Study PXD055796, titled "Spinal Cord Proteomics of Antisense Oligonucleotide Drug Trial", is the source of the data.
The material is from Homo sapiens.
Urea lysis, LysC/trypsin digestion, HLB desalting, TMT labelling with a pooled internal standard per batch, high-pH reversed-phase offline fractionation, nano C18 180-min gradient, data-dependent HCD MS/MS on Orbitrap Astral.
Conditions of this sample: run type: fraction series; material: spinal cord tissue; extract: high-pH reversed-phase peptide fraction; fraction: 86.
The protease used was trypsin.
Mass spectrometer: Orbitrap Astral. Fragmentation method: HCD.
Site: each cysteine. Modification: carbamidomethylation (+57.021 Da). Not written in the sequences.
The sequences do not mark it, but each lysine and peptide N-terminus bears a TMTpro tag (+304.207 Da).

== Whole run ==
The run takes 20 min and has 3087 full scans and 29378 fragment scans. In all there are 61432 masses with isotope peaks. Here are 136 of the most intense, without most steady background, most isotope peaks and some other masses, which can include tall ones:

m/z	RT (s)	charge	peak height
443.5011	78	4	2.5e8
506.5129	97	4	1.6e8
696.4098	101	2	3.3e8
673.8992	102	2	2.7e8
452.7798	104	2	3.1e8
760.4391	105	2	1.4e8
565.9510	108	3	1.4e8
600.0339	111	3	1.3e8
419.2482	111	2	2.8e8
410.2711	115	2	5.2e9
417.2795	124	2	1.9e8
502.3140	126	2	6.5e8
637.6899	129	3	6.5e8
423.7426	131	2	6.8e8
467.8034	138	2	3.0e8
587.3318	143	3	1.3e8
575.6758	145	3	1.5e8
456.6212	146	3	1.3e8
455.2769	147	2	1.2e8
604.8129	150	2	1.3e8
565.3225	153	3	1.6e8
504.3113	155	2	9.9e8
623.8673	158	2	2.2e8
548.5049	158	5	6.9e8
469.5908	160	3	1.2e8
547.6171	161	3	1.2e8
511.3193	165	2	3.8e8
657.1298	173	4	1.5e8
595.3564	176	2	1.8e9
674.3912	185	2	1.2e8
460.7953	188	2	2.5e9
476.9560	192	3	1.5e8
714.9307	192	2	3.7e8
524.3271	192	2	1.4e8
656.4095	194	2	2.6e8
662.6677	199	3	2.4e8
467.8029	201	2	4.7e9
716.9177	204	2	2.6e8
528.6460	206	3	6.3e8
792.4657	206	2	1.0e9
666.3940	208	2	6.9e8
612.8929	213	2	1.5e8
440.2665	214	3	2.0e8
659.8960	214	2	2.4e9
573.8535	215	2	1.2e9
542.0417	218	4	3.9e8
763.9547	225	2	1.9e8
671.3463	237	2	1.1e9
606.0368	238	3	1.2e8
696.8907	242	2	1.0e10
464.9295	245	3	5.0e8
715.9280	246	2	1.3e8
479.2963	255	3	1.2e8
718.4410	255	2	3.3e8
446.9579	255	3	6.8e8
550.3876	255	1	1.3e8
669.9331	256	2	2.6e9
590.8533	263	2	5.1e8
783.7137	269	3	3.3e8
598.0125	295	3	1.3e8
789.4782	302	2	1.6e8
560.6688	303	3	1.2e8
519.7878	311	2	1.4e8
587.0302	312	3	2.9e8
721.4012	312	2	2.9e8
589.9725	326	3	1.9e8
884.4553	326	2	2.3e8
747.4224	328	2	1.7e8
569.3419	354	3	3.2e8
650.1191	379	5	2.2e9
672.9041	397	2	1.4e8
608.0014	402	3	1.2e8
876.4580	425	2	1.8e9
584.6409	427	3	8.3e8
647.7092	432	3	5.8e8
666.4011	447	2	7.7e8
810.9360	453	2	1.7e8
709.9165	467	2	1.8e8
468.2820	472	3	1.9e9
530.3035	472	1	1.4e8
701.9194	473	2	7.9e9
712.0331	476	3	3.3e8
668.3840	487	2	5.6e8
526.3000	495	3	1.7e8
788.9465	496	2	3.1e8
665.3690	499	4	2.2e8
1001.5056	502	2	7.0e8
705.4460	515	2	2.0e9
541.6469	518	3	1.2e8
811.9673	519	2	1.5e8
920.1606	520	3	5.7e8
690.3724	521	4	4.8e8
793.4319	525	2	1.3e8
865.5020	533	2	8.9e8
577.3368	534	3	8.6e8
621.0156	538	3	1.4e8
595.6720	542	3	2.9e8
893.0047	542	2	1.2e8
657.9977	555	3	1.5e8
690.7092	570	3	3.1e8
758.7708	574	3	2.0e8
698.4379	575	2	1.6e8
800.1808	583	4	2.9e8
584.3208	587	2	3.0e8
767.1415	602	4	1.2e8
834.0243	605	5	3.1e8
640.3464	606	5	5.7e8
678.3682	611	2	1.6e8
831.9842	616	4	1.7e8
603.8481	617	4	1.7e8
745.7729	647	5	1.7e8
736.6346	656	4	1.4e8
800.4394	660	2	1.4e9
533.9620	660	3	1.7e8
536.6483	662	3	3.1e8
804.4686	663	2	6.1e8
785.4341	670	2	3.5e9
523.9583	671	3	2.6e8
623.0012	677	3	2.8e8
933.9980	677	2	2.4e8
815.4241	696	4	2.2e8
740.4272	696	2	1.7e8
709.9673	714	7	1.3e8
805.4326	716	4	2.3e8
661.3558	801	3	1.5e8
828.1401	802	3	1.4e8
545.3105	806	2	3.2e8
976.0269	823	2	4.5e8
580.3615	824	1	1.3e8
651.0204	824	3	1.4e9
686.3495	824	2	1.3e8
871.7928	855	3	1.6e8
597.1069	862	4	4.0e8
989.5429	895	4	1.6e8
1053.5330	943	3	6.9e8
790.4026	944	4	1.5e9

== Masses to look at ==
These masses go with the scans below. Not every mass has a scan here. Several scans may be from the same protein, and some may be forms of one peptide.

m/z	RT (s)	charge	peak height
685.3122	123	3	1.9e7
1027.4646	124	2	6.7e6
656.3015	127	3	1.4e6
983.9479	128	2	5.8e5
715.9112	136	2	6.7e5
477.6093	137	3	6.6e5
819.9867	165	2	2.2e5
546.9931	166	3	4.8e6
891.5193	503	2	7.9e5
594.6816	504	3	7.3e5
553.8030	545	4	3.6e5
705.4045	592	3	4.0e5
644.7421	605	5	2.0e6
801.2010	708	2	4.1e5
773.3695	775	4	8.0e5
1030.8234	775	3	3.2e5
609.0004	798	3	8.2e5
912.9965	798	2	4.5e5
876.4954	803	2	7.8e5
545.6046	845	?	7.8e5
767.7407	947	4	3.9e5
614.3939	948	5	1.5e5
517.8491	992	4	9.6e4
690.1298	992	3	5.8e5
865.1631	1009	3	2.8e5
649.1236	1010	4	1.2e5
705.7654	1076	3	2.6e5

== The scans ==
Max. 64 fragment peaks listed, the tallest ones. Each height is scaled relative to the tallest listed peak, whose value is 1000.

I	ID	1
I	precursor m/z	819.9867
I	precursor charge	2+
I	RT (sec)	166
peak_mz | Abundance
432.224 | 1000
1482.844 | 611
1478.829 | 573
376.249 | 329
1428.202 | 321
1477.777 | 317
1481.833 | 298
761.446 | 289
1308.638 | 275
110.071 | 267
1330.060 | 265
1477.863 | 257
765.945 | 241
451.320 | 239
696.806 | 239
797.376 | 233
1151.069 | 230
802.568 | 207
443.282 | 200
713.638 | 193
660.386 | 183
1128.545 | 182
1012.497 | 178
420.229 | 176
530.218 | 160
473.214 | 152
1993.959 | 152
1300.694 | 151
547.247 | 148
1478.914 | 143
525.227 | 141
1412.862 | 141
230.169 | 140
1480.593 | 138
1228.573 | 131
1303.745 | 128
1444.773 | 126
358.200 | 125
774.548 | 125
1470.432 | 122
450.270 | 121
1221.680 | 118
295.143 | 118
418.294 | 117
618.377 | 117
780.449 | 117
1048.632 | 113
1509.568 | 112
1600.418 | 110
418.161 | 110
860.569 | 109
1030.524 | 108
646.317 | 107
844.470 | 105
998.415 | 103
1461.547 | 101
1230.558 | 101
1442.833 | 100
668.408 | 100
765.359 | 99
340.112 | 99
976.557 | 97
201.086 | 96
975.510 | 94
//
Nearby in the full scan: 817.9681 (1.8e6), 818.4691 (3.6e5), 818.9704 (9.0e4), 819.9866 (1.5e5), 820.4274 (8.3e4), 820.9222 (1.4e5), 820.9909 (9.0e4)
Peptide matches:
1. LKIEDQER (0.90)
Ions assigned: {"b1": 418.29, "y3": 432.22, "y4-NH3": 530.22, "y4": 547.25, "b6 2+": 668.41, "y7": 1221.68}

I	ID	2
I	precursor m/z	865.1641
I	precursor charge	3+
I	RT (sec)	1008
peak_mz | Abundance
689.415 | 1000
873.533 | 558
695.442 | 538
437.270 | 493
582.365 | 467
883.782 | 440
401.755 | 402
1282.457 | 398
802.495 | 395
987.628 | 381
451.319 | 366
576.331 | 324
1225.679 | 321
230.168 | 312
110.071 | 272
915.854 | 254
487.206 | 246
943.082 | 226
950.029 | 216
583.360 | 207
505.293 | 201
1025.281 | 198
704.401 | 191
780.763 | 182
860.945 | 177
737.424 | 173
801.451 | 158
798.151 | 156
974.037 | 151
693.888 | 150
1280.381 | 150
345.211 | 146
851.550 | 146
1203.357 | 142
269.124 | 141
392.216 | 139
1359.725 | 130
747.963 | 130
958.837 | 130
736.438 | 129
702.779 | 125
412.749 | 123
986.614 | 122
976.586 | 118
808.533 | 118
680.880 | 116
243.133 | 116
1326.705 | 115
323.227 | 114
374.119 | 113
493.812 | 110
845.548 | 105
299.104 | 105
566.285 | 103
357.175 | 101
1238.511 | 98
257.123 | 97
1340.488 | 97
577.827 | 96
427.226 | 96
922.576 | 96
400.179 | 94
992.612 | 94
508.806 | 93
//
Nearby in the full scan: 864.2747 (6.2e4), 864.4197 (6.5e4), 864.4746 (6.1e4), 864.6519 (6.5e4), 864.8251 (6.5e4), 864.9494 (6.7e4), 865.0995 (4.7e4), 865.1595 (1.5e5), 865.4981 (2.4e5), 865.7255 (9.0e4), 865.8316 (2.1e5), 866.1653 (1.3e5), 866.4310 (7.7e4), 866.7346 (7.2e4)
Peptide matches:
1. EAALLALEEDIQANLIMK (0.99)
Ions assigned: {"internal DIQ": 357.18, "internal EED": 374.12, "internal IQAN": 427.23, "y1": 451.32, "b2": 505.29, "b3": 576.33, "y2": 582.37, "b4": 689.42, "y3": 695.44, "b5": 802.50, "y4": 808.53, "b6": 873.53, "y5": 922.58, "y6-NH3": 976.59, "b7": 986.61, "b10": 1359.73}

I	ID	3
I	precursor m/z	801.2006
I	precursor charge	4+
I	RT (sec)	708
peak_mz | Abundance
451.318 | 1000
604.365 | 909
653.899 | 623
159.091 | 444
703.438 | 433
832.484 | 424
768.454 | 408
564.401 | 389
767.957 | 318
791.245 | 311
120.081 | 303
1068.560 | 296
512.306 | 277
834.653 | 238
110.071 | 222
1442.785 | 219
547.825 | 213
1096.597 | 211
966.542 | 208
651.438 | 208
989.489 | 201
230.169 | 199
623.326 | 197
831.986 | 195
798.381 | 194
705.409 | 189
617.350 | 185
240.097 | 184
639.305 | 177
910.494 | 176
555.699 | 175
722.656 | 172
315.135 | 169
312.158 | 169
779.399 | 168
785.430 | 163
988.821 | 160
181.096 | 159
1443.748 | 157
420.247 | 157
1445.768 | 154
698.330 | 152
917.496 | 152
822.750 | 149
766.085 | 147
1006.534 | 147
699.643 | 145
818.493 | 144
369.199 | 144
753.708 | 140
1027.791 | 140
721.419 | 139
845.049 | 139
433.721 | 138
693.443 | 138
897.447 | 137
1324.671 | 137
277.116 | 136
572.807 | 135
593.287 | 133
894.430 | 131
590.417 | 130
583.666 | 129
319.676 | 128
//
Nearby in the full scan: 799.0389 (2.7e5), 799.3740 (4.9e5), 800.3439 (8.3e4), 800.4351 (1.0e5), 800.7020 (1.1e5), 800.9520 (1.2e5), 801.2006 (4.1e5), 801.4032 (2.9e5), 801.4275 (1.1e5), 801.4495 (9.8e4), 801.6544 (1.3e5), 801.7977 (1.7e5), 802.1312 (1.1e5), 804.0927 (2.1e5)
Peptide matches:
1. KGNDAIVVEQWTVIEGCEIK as its M+1 isotope (0.99)
Ions assigned: {"immonium W": 159.09, "y1": 451.32, "b4 2+": 512.31, "b5 2+": 547.83, "y2": 564.40, "b6 2+": 604.37, "b7 2+": 653.90, "y3": 693.44, "b8 2+": 703.44, "b9 2+": 767.96, "b9 2+ isotope": 768.45, "b10 2+": 831.99, "b10 2+ isotope": 832.48, "y5": 910.49, "b12-H2O 2+": 966.54}

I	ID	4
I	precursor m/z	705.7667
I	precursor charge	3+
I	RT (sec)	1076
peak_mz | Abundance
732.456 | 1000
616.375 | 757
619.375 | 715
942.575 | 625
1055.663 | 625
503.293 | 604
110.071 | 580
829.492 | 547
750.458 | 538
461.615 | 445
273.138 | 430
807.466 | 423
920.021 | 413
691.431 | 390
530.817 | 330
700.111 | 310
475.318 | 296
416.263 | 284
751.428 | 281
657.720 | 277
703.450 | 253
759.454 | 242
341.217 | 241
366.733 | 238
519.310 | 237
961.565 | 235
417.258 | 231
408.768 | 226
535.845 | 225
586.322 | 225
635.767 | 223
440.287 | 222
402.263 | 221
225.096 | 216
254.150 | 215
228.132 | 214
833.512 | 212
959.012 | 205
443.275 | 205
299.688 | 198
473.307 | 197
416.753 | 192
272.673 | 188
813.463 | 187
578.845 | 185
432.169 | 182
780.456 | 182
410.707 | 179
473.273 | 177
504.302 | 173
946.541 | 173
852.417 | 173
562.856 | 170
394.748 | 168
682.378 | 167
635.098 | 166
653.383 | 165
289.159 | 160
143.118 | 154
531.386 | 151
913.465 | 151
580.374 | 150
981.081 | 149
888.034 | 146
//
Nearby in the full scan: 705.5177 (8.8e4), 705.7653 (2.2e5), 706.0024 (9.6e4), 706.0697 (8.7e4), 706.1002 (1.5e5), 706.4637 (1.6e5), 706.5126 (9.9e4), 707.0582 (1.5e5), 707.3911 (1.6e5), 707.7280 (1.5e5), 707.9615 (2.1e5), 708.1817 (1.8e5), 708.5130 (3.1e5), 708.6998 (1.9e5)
Peptide matches:
1. GLSGLTQVLLNVLTLNR (0.99)
Ions assigned: {"y2": 289.16, "y5-H2O 2+": 299.69, "internal QVL": 341.22, "internal VLLN": 440.29, "b2": 475.32, "y4": 503.29, "y5": 616.38, "b4": 619.38, "b5": 732.46, "y7": 829.49, "b6": 833.51, "y8": 942.58, "b7": 961.57, "y9": 1055.66}

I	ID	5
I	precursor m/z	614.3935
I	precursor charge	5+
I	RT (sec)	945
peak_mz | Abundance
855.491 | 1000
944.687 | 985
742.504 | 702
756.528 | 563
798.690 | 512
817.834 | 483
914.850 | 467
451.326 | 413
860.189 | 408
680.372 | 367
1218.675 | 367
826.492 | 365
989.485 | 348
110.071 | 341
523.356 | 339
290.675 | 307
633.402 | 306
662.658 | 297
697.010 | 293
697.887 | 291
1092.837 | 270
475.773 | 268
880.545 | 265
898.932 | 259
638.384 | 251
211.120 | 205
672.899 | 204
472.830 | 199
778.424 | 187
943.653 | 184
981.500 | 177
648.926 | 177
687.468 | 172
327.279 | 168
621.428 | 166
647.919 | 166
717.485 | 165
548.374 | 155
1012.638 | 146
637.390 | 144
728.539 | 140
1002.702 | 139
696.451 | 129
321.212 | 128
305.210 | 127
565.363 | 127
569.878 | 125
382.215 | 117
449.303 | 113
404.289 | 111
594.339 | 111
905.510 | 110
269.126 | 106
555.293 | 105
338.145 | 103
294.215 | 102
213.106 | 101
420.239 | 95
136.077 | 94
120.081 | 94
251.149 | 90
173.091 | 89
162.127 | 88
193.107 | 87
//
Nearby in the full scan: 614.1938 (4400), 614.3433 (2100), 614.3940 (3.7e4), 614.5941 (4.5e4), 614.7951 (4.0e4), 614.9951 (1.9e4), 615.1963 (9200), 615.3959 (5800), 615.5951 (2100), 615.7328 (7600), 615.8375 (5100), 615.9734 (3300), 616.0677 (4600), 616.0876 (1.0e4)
Peptide matches:
1. VISLLLTHLPLLKPGNLDAK (0.90)
Ions assigned: {"immonium H": 110.07, "b1": 404.29, "y1": 451.33, "y3": 637.39, "b9 2+": 647.92, "b10 2+": 696.45, "b4": 717.49, "b6": 943.65, "y13 2+": 1012.64}

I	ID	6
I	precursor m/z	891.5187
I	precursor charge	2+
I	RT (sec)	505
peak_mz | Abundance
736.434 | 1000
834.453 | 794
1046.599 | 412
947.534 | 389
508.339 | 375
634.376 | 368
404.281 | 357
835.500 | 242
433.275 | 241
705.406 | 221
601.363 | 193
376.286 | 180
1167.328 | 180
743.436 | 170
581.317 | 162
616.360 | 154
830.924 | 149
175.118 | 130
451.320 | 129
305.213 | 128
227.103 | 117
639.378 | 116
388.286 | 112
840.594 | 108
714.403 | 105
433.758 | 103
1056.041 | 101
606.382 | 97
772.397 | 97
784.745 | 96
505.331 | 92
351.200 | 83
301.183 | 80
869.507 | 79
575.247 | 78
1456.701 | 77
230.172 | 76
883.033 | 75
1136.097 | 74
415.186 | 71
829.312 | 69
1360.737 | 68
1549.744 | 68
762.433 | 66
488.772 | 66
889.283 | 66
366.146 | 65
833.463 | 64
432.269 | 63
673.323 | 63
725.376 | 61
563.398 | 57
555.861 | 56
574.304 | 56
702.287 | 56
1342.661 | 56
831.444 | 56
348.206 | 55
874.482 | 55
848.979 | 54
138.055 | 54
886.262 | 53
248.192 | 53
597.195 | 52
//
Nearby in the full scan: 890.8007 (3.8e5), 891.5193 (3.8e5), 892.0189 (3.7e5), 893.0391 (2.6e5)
Peptide matches:
1. VTEAEIVPMGK (0.99)
Ions assigned: {"cleaved tag": 305.21, "a1": 376.29, "b1": 404.28, "y1": 451.32, "b2": 505.33, "y2": 508.34, "a3": 606.38, "b3-H2O": 616.36, "b3": 634.38, "y3": 639.38, "b4": 705.41, "y4": 736.43, "b5": 834.45, "y5": 835.50, "b6": 947.53, "b7": 1046.60, "y10-H2O": 1360.74}

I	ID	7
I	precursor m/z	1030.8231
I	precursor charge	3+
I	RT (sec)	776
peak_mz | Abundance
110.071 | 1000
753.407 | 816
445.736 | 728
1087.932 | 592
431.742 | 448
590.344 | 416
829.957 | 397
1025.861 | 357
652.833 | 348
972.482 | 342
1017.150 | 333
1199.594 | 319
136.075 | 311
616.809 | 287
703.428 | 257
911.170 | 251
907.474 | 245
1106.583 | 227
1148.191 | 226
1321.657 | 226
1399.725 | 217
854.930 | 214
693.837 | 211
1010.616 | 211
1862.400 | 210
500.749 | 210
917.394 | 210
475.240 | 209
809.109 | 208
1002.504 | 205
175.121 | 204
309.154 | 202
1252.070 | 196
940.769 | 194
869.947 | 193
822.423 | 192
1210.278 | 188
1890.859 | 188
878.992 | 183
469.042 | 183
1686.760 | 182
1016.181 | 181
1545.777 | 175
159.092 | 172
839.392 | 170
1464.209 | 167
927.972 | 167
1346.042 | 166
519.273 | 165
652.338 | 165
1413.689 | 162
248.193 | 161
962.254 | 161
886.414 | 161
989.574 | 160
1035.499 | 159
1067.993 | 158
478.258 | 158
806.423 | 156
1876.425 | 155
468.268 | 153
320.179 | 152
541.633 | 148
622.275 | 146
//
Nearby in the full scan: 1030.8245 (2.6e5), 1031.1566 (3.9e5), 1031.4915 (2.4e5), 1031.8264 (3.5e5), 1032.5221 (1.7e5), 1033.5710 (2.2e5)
Peptide matches:
1. LGDYHFYGFGTDVDYETAFIHYR (0.99)
Ions assigned: {"immonium H": 110.07, "immonium Y": 136.08, "y1": 175.12, "b5 2+": 445.74, "y3": 475.24, "b6 2+": 519.27, "b3": 590.34, "b9-H2O 2+": 693.84, "b4": 753.41, "y6": 806.42, "b12 2+": 839.39, "y7": 907.47, "b19 2+": 1252.07, "y11": 1413.69, "y14": 1686.76, "y16": 1890.86}

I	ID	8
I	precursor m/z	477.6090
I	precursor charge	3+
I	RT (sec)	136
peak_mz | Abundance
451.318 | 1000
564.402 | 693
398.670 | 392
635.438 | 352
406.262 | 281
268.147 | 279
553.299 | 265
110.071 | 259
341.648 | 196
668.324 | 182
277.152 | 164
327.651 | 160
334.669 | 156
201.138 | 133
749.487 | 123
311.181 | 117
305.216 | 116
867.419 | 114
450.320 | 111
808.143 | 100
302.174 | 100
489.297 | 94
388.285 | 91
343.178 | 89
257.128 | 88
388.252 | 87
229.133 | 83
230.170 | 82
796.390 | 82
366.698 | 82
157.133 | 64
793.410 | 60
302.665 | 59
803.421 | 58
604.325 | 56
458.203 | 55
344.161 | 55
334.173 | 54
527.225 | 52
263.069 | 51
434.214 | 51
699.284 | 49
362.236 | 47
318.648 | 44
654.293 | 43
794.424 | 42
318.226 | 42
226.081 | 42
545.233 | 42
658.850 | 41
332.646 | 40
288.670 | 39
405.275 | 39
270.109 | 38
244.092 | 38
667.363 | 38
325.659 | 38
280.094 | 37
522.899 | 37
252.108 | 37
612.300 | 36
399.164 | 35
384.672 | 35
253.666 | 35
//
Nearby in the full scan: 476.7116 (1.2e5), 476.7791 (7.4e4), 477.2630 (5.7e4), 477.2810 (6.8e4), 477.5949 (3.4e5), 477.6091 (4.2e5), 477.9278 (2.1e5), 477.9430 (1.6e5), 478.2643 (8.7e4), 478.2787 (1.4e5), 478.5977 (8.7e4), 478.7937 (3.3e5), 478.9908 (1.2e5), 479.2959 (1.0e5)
Peptide matches:
1. TM(ox)DQALK (0.99)
Ions assigned: {"cleaved tag": 305.22, "y3 2+": 318.23, "b1": 406.26, "y1": 451.32, "b2-CH4SO": 489.30, "b2": 553.30, "y2": 564.40, "b3-CH4SO": 604.33, "y3": 635.44, "b3": 668.32, "b4": 796.39, "b5-CH4SO": 803.42, "b5": 867.42}

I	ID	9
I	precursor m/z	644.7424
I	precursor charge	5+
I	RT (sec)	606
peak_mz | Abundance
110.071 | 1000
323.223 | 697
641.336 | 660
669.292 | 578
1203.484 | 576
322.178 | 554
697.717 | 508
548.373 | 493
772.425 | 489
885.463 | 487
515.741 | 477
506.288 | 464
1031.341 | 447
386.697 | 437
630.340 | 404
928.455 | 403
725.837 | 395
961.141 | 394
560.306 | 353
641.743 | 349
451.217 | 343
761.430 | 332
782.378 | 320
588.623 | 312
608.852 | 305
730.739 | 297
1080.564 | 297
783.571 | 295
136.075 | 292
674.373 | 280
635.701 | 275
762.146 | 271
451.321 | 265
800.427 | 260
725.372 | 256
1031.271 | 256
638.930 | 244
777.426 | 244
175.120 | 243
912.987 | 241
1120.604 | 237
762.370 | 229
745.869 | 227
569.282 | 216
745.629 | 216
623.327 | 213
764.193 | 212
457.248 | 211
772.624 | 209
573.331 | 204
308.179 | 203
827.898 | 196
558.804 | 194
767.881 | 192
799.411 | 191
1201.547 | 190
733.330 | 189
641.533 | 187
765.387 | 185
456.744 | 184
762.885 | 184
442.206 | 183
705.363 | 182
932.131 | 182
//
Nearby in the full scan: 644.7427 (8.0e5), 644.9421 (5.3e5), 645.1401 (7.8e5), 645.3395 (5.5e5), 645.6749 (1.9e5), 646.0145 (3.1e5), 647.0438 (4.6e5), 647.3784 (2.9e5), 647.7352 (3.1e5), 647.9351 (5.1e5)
Peptide matches: no peptide assigned

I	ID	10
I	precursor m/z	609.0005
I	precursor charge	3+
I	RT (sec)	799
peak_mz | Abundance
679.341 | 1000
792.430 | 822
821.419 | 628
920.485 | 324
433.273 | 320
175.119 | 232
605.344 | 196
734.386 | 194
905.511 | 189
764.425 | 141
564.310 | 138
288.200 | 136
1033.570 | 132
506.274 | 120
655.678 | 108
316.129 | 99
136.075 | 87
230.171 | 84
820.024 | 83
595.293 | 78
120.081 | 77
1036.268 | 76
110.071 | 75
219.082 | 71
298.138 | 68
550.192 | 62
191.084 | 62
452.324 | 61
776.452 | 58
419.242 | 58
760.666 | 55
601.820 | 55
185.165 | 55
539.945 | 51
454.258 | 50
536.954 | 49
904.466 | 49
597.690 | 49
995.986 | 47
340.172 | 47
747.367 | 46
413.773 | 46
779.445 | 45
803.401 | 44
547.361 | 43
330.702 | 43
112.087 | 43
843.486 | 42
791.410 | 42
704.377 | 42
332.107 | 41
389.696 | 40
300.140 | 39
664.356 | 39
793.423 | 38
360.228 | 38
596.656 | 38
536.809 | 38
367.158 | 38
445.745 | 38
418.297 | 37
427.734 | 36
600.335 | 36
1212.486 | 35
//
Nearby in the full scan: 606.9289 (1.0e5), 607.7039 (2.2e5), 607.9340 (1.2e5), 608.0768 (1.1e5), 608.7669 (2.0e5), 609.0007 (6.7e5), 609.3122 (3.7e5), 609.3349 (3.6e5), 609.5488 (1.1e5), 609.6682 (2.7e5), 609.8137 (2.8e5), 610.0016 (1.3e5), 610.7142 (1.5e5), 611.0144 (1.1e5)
Peptide matches:
1. QMDIIVSEVSMIR (0.99)
Ions assigned: {"immonium R-NH3": 112.09, "y1": 175.12, "internal SM-CO": 191.08, "internal SM": 219.08, "y2": 288.20, "y3": 419.24, "b1": 433.27, "y4": 506.27, "b2": 564.31, "y5": 605.34, "b3": 679.34, "y6": 734.39, "a4": 764.43, "b4": 792.43, "y7-H2O": 803.40, "y7": 821.42, "b5": 905.51, "y8": 920.49, "y9": 1033.57}

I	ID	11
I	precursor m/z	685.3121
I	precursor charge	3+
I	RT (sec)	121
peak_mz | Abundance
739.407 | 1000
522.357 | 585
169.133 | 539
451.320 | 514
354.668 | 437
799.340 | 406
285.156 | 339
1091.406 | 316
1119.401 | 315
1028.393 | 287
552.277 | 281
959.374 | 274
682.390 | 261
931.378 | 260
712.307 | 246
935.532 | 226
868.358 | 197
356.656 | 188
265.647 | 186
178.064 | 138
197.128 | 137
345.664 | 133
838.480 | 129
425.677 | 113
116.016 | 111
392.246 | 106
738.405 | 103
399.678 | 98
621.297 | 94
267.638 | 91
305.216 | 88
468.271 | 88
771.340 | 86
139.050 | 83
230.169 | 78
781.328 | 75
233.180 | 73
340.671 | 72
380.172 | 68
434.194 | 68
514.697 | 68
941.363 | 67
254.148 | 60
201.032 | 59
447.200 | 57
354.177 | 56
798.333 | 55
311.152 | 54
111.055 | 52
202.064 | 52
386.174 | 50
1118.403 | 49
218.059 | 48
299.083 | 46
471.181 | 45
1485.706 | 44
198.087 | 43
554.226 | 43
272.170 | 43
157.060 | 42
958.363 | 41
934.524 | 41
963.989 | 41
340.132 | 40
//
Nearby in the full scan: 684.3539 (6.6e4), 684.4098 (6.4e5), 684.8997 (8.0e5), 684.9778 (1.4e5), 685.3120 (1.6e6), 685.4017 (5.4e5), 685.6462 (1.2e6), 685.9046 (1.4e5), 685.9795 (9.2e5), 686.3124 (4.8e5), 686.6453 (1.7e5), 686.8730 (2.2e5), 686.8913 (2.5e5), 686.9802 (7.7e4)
Peptide matches:
1. SCCSCCPVGCAK (0.99)
Ions assigned: {"internal PV-CO": 169.13, "internal PV": 197.13, "internal GC": 218.06, "internal PVG": 254.15, "cleaved tag": 305.22, "b1": 392.25, "y1": 451.32, "y6 2+": 468.27, "y2": 522.36, "b2": 552.28, "y3": 682.39, "b3": 712.31, "y4": 739.41, "a4": 771.34, "b4-H2O": 781.33, "b4": 799.34, "y5": 838.48, "a5": 931.38, "y6": 935.53, "b5-H2O": 941.36, "b5": 959.37, "a6": 1091.41, "b6": 1119.40}

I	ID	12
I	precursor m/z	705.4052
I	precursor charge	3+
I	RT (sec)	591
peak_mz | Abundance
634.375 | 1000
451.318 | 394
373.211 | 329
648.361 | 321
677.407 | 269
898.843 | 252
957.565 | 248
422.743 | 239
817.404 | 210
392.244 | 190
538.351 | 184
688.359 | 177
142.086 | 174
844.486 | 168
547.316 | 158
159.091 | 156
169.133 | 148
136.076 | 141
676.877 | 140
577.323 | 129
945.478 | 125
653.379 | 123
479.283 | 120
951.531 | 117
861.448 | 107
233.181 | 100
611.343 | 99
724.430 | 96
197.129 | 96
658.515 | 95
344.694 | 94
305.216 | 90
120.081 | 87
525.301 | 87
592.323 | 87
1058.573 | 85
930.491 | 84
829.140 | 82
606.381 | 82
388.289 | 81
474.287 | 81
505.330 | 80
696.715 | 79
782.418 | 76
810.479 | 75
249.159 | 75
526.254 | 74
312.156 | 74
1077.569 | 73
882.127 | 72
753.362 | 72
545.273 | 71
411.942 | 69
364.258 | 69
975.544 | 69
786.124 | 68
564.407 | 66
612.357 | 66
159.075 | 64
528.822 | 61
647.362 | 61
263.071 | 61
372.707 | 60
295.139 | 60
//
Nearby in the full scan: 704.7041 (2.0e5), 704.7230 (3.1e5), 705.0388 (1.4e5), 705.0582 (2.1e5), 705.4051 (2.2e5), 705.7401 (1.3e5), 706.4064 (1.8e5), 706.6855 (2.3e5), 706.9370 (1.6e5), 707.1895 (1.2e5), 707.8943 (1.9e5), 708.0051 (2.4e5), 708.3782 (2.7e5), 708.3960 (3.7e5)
Peptide matches:
1. SGQAPVLVIYEDSK (0.99)
Ions assigned: {"immonium Y": 136.08, "b1": 392.24, "y1": 451.32, "y2": 538.35, "b3": 577.32, "b4": 648.36, "y3": 653.38, "y9-NH3 2+": 676.88, "y4": 782.42, "b6": 844.49, "y5": 945.48, "b7": 957.57, "y6": 1058.57}

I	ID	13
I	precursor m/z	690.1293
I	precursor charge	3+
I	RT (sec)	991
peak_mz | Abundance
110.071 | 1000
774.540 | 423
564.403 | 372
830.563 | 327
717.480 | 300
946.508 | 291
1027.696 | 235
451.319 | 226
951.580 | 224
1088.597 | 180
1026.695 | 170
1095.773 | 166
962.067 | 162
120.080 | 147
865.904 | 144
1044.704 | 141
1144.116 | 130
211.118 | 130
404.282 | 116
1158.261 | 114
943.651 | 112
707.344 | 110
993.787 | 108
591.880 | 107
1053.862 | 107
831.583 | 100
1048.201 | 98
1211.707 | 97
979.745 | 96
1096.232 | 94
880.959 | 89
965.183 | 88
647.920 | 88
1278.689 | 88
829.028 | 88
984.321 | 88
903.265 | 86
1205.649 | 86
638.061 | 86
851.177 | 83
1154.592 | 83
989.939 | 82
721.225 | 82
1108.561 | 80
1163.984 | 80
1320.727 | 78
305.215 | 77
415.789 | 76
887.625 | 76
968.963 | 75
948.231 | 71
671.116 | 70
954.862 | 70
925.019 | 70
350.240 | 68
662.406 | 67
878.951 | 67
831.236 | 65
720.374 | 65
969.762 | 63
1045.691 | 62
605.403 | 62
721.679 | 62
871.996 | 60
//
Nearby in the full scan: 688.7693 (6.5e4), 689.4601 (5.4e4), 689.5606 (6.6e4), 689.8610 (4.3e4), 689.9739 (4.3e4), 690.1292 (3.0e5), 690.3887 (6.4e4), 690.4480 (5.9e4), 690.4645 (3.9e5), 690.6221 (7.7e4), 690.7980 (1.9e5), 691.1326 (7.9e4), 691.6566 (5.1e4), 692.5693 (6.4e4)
Relative to scan 5, the neutral mass is about 999.57 Da lighter. The peaks in common include scan 5's b1, b4, b6, b9 2+ and y1.
Peptide matches:
1. VISLLLTHLPLLK (0.99)
Ions assigned: {"immonium H": 110.07, "cleaved tag": 305.22, "b1": 404.28, "y1": 451.32, "y2": 564.40, "b9 2+": 647.92, "b4": 717.48, "y4": 774.54, "b5": 830.56, "y5": 887.63, "b6": 943.65, "b7-H2O": 1026.70, "b7": 1044.70}

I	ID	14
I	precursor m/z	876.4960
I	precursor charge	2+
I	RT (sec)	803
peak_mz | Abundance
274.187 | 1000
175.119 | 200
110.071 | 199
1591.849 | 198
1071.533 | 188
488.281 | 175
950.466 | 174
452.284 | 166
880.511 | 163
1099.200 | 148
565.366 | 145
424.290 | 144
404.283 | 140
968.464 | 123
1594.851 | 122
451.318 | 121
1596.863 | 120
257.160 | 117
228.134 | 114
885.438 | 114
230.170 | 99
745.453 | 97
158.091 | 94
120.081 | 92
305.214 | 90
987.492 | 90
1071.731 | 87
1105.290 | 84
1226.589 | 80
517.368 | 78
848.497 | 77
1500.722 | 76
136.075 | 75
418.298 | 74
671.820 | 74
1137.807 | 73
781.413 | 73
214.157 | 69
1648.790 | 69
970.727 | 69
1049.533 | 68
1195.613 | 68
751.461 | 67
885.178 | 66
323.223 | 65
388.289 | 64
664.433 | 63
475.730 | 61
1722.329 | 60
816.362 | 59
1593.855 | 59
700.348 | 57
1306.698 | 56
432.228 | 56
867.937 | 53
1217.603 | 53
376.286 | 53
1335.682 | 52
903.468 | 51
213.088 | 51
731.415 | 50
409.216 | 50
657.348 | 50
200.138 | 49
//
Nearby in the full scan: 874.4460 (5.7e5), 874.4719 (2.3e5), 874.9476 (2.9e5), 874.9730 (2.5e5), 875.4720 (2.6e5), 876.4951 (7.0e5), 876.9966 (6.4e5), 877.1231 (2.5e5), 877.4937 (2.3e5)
Peptide matches:
1. FLVSELGVDVDVR (0.99)
Ions assigned: {"immonium F": 120.08, "y1-NH3": 158.09, "y1": 175.12, "y2-NH3": 257.16, "y2": 274.19, "cleaved tag": 305.21, "a1": 424.29, "b1": 452.28, "y4": 488.28, "b2": 565.37, "b3": 664.43, "b4": 751.46, "b5": 880.51, "y10-NH3": 1071.53}

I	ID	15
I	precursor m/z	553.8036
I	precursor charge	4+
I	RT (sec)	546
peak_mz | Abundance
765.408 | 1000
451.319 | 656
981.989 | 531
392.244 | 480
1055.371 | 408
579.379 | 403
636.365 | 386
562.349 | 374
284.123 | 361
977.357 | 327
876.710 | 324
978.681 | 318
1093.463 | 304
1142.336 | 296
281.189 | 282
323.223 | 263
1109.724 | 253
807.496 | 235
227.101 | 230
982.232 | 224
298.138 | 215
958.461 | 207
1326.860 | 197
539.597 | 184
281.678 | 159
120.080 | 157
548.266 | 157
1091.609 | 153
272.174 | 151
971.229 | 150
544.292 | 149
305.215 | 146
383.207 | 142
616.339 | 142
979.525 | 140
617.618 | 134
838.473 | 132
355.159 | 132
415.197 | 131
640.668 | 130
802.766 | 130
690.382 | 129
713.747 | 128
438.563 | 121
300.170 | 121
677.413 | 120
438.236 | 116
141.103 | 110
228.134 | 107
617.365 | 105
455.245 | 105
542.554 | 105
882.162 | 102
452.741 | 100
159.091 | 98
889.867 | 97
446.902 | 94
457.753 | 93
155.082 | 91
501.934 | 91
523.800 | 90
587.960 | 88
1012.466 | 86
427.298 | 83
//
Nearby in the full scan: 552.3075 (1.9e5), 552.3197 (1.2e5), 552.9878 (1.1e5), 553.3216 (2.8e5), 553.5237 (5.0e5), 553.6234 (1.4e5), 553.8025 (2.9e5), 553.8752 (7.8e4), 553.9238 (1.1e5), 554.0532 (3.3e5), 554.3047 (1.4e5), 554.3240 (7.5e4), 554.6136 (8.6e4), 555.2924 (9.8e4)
Peptide matches:
1. SPFEVQVGPEAGMQK (0.99)
Ions assigned: {"immonium F": 120.08, "y2-NH3 2+": 281.68, "internal GPE": 284.12, "internal PEA": 298.14, "cleaved tag": 305.22, "internal GPEA": 355.16, "b1": 392.24, "y1": 451.32, "y2-NH3": 562.35, "y2": 579.38, "b3": 636.37, "b4": 765.41, "y5": 838.47, "b7": 1091.61}

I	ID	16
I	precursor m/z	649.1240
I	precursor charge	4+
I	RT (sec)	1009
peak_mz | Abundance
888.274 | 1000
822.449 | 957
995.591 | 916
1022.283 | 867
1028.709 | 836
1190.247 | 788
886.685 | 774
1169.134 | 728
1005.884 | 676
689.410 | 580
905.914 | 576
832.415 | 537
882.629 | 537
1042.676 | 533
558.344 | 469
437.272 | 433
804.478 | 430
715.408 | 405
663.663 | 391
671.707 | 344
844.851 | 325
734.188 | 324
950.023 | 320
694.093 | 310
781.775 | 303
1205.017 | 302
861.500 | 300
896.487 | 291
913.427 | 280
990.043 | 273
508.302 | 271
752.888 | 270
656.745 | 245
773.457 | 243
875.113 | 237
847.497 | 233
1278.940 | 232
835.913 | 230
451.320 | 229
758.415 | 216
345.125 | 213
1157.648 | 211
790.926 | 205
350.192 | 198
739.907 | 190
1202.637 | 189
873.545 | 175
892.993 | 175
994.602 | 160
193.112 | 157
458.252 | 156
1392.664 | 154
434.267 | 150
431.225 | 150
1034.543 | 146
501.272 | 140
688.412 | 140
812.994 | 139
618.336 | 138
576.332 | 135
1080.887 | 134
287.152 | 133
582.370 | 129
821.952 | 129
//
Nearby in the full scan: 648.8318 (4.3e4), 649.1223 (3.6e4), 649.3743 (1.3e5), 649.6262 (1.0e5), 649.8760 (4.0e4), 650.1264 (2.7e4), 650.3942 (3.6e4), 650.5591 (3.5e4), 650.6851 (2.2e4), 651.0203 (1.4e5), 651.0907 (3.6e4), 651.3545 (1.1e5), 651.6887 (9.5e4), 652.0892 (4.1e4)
The same neutral mass as scan 2, in a different charge state and at about the same time. Shared peaks include that scan's b3, b4, b6, y1 and y2.
Peptide matches:
1. EAALLALEEDIQANLIMK (0.90)
Ions assigned: {"y1": 451.32, "b3": 576.33, "y2": 582.37, "b4": 689.41, "y10 2+": 739.91, "b6": 873.55, "y13 2+": 896.49}

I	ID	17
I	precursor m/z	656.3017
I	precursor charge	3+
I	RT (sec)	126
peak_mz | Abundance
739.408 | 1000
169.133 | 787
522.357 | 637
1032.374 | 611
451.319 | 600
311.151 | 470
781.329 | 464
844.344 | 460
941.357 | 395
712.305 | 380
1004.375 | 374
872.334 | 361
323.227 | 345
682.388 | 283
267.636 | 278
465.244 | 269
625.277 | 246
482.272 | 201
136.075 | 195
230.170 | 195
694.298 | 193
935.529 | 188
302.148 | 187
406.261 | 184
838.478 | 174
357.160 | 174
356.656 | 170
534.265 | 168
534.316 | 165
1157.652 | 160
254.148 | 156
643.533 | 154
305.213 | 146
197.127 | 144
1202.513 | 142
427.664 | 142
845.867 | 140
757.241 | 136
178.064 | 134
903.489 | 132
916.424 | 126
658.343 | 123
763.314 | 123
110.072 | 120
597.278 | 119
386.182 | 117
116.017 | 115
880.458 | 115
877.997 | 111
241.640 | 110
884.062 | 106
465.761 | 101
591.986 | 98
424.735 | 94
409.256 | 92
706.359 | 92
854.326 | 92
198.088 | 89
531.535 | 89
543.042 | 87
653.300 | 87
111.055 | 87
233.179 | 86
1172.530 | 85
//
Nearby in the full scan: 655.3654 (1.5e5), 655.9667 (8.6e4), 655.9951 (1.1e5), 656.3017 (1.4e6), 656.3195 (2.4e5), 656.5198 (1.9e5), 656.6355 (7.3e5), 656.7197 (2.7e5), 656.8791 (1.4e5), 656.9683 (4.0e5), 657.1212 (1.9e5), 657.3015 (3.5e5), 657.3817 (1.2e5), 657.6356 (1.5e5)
Against scan 11, the neutral mass is about 87.03 Da lighter. Shared peaks include scan 11's y1, y2, y3, y4, y5 and y6. Moved by the same mass: scan 11's b2 to 465.24 (b1 here), b3 to 625.28 (b2 here), b4 to 712.31 (b3 here), b5 to 872.33 (b4 here), b6 to 1032.37 (b5 here).
Peptide matches:
1. CCSCCPVGCAK (0.99)
Ions assigned: {"internal PVG": 254.15, "cleaved tag": 305.21, "internal CPV": 357.16, "y1": 451.32, "b1": 465.24, "y2": 522.36, "a2": 597.28, "b2": 625.28, "y3": 682.39, "b3-H2O": 694.30, "b3": 712.31, "y4": 739.41, "y5": 838.48, "a4": 844.34, "b4-H2O": 854.33, "b4": 872.33, "y6": 935.53, "a5": 1004.38, "b5": 1032.37}

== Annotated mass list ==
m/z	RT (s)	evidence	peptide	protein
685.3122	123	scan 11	SCCSCCPVGCAK	MT1E (or a close relative)
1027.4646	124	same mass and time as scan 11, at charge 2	SCCSCCPVGCAK	MT1E (or a close relative)
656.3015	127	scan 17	CCSCCPVGCAK	MT1E (or a close relative)
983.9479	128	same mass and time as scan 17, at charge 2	CCSCCPVGCAK	MT1E (or a close relative)
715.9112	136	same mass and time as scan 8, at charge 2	TM(ox)DQALK	TPM2 (or a close relative)
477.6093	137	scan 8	TM(ox)DQALK	TPM2 (or a close relative)
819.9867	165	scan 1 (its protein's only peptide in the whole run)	LKIEDQER	KIF5C (rests on one peptide)
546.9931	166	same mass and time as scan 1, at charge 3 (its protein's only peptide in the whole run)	LKIEDQER	KIF5C (rests on one peptide)
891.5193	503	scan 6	VTEAEIVPMGK	FLNB
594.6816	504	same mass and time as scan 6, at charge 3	VTEAEIVPMGK	FLNB
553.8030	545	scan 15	SPFEVQVGPEAGMQK	FLNB
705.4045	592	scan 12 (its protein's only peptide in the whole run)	SGQAPVLVIYEDSK	IGLV3-10 (rests on one peptide)
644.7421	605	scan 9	unknown	-
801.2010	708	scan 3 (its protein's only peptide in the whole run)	KGNDAIVVEQWTVIEGCEIK as its M+1 isotope	RFTN2 (rests on one peptide)
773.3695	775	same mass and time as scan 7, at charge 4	LGDYHFYGFGTDVDYETAFIHYR	SEL1L
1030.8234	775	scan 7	LGDYHFYGFGTDVDYETAFIHYR	SEL1L
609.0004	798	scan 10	QMDIIVSEVSMIR	POLR2B
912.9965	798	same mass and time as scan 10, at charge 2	QMDIIVSEVSMIR	POLR2B
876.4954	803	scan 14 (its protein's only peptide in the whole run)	FLVSELGVDVDVR	ANKRD16 (rests on one peptide)
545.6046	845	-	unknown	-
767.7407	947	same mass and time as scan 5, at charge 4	VISLLLTHLPLLKPGNLDAK	SAMD4A
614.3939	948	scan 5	VISLLLTHLPLLKPGNLDAK	SAMD4A
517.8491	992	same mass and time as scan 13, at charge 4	VISLLLTHLPLLK	SAMD4A
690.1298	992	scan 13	VISLLLTHLPLLK	SAMD4A
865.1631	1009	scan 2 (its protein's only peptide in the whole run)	EAALLALEEDIQANLIMK	AFG2A (rests on one peptide)
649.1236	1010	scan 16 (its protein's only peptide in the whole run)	EAALLALEEDIQANLIMK	AFG2A (rests on one peptide)
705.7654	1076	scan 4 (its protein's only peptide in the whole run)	GLSGLTQVLLNVLTLNR	GGT7 (rests on one peptide)

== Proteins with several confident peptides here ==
- Scans 5 and 13: 2 peptides of Protein Smaug homolog 1 (SAMD4A, Q9UPU9). These scans cover residues 79-98 of its 718 residues.
- Scans 6 and 15: 2 peptides of Filamin-B (FLNB, O75369). These scans cover residues 537-551 and 2140-2150 of its 2602 residues.
- Scans 11 and 17: 2 peptides of Metallothionein-1E (MT1E, P04732). These scans cover residues 32-43 of its 61 residues. Each could also come from a close relative.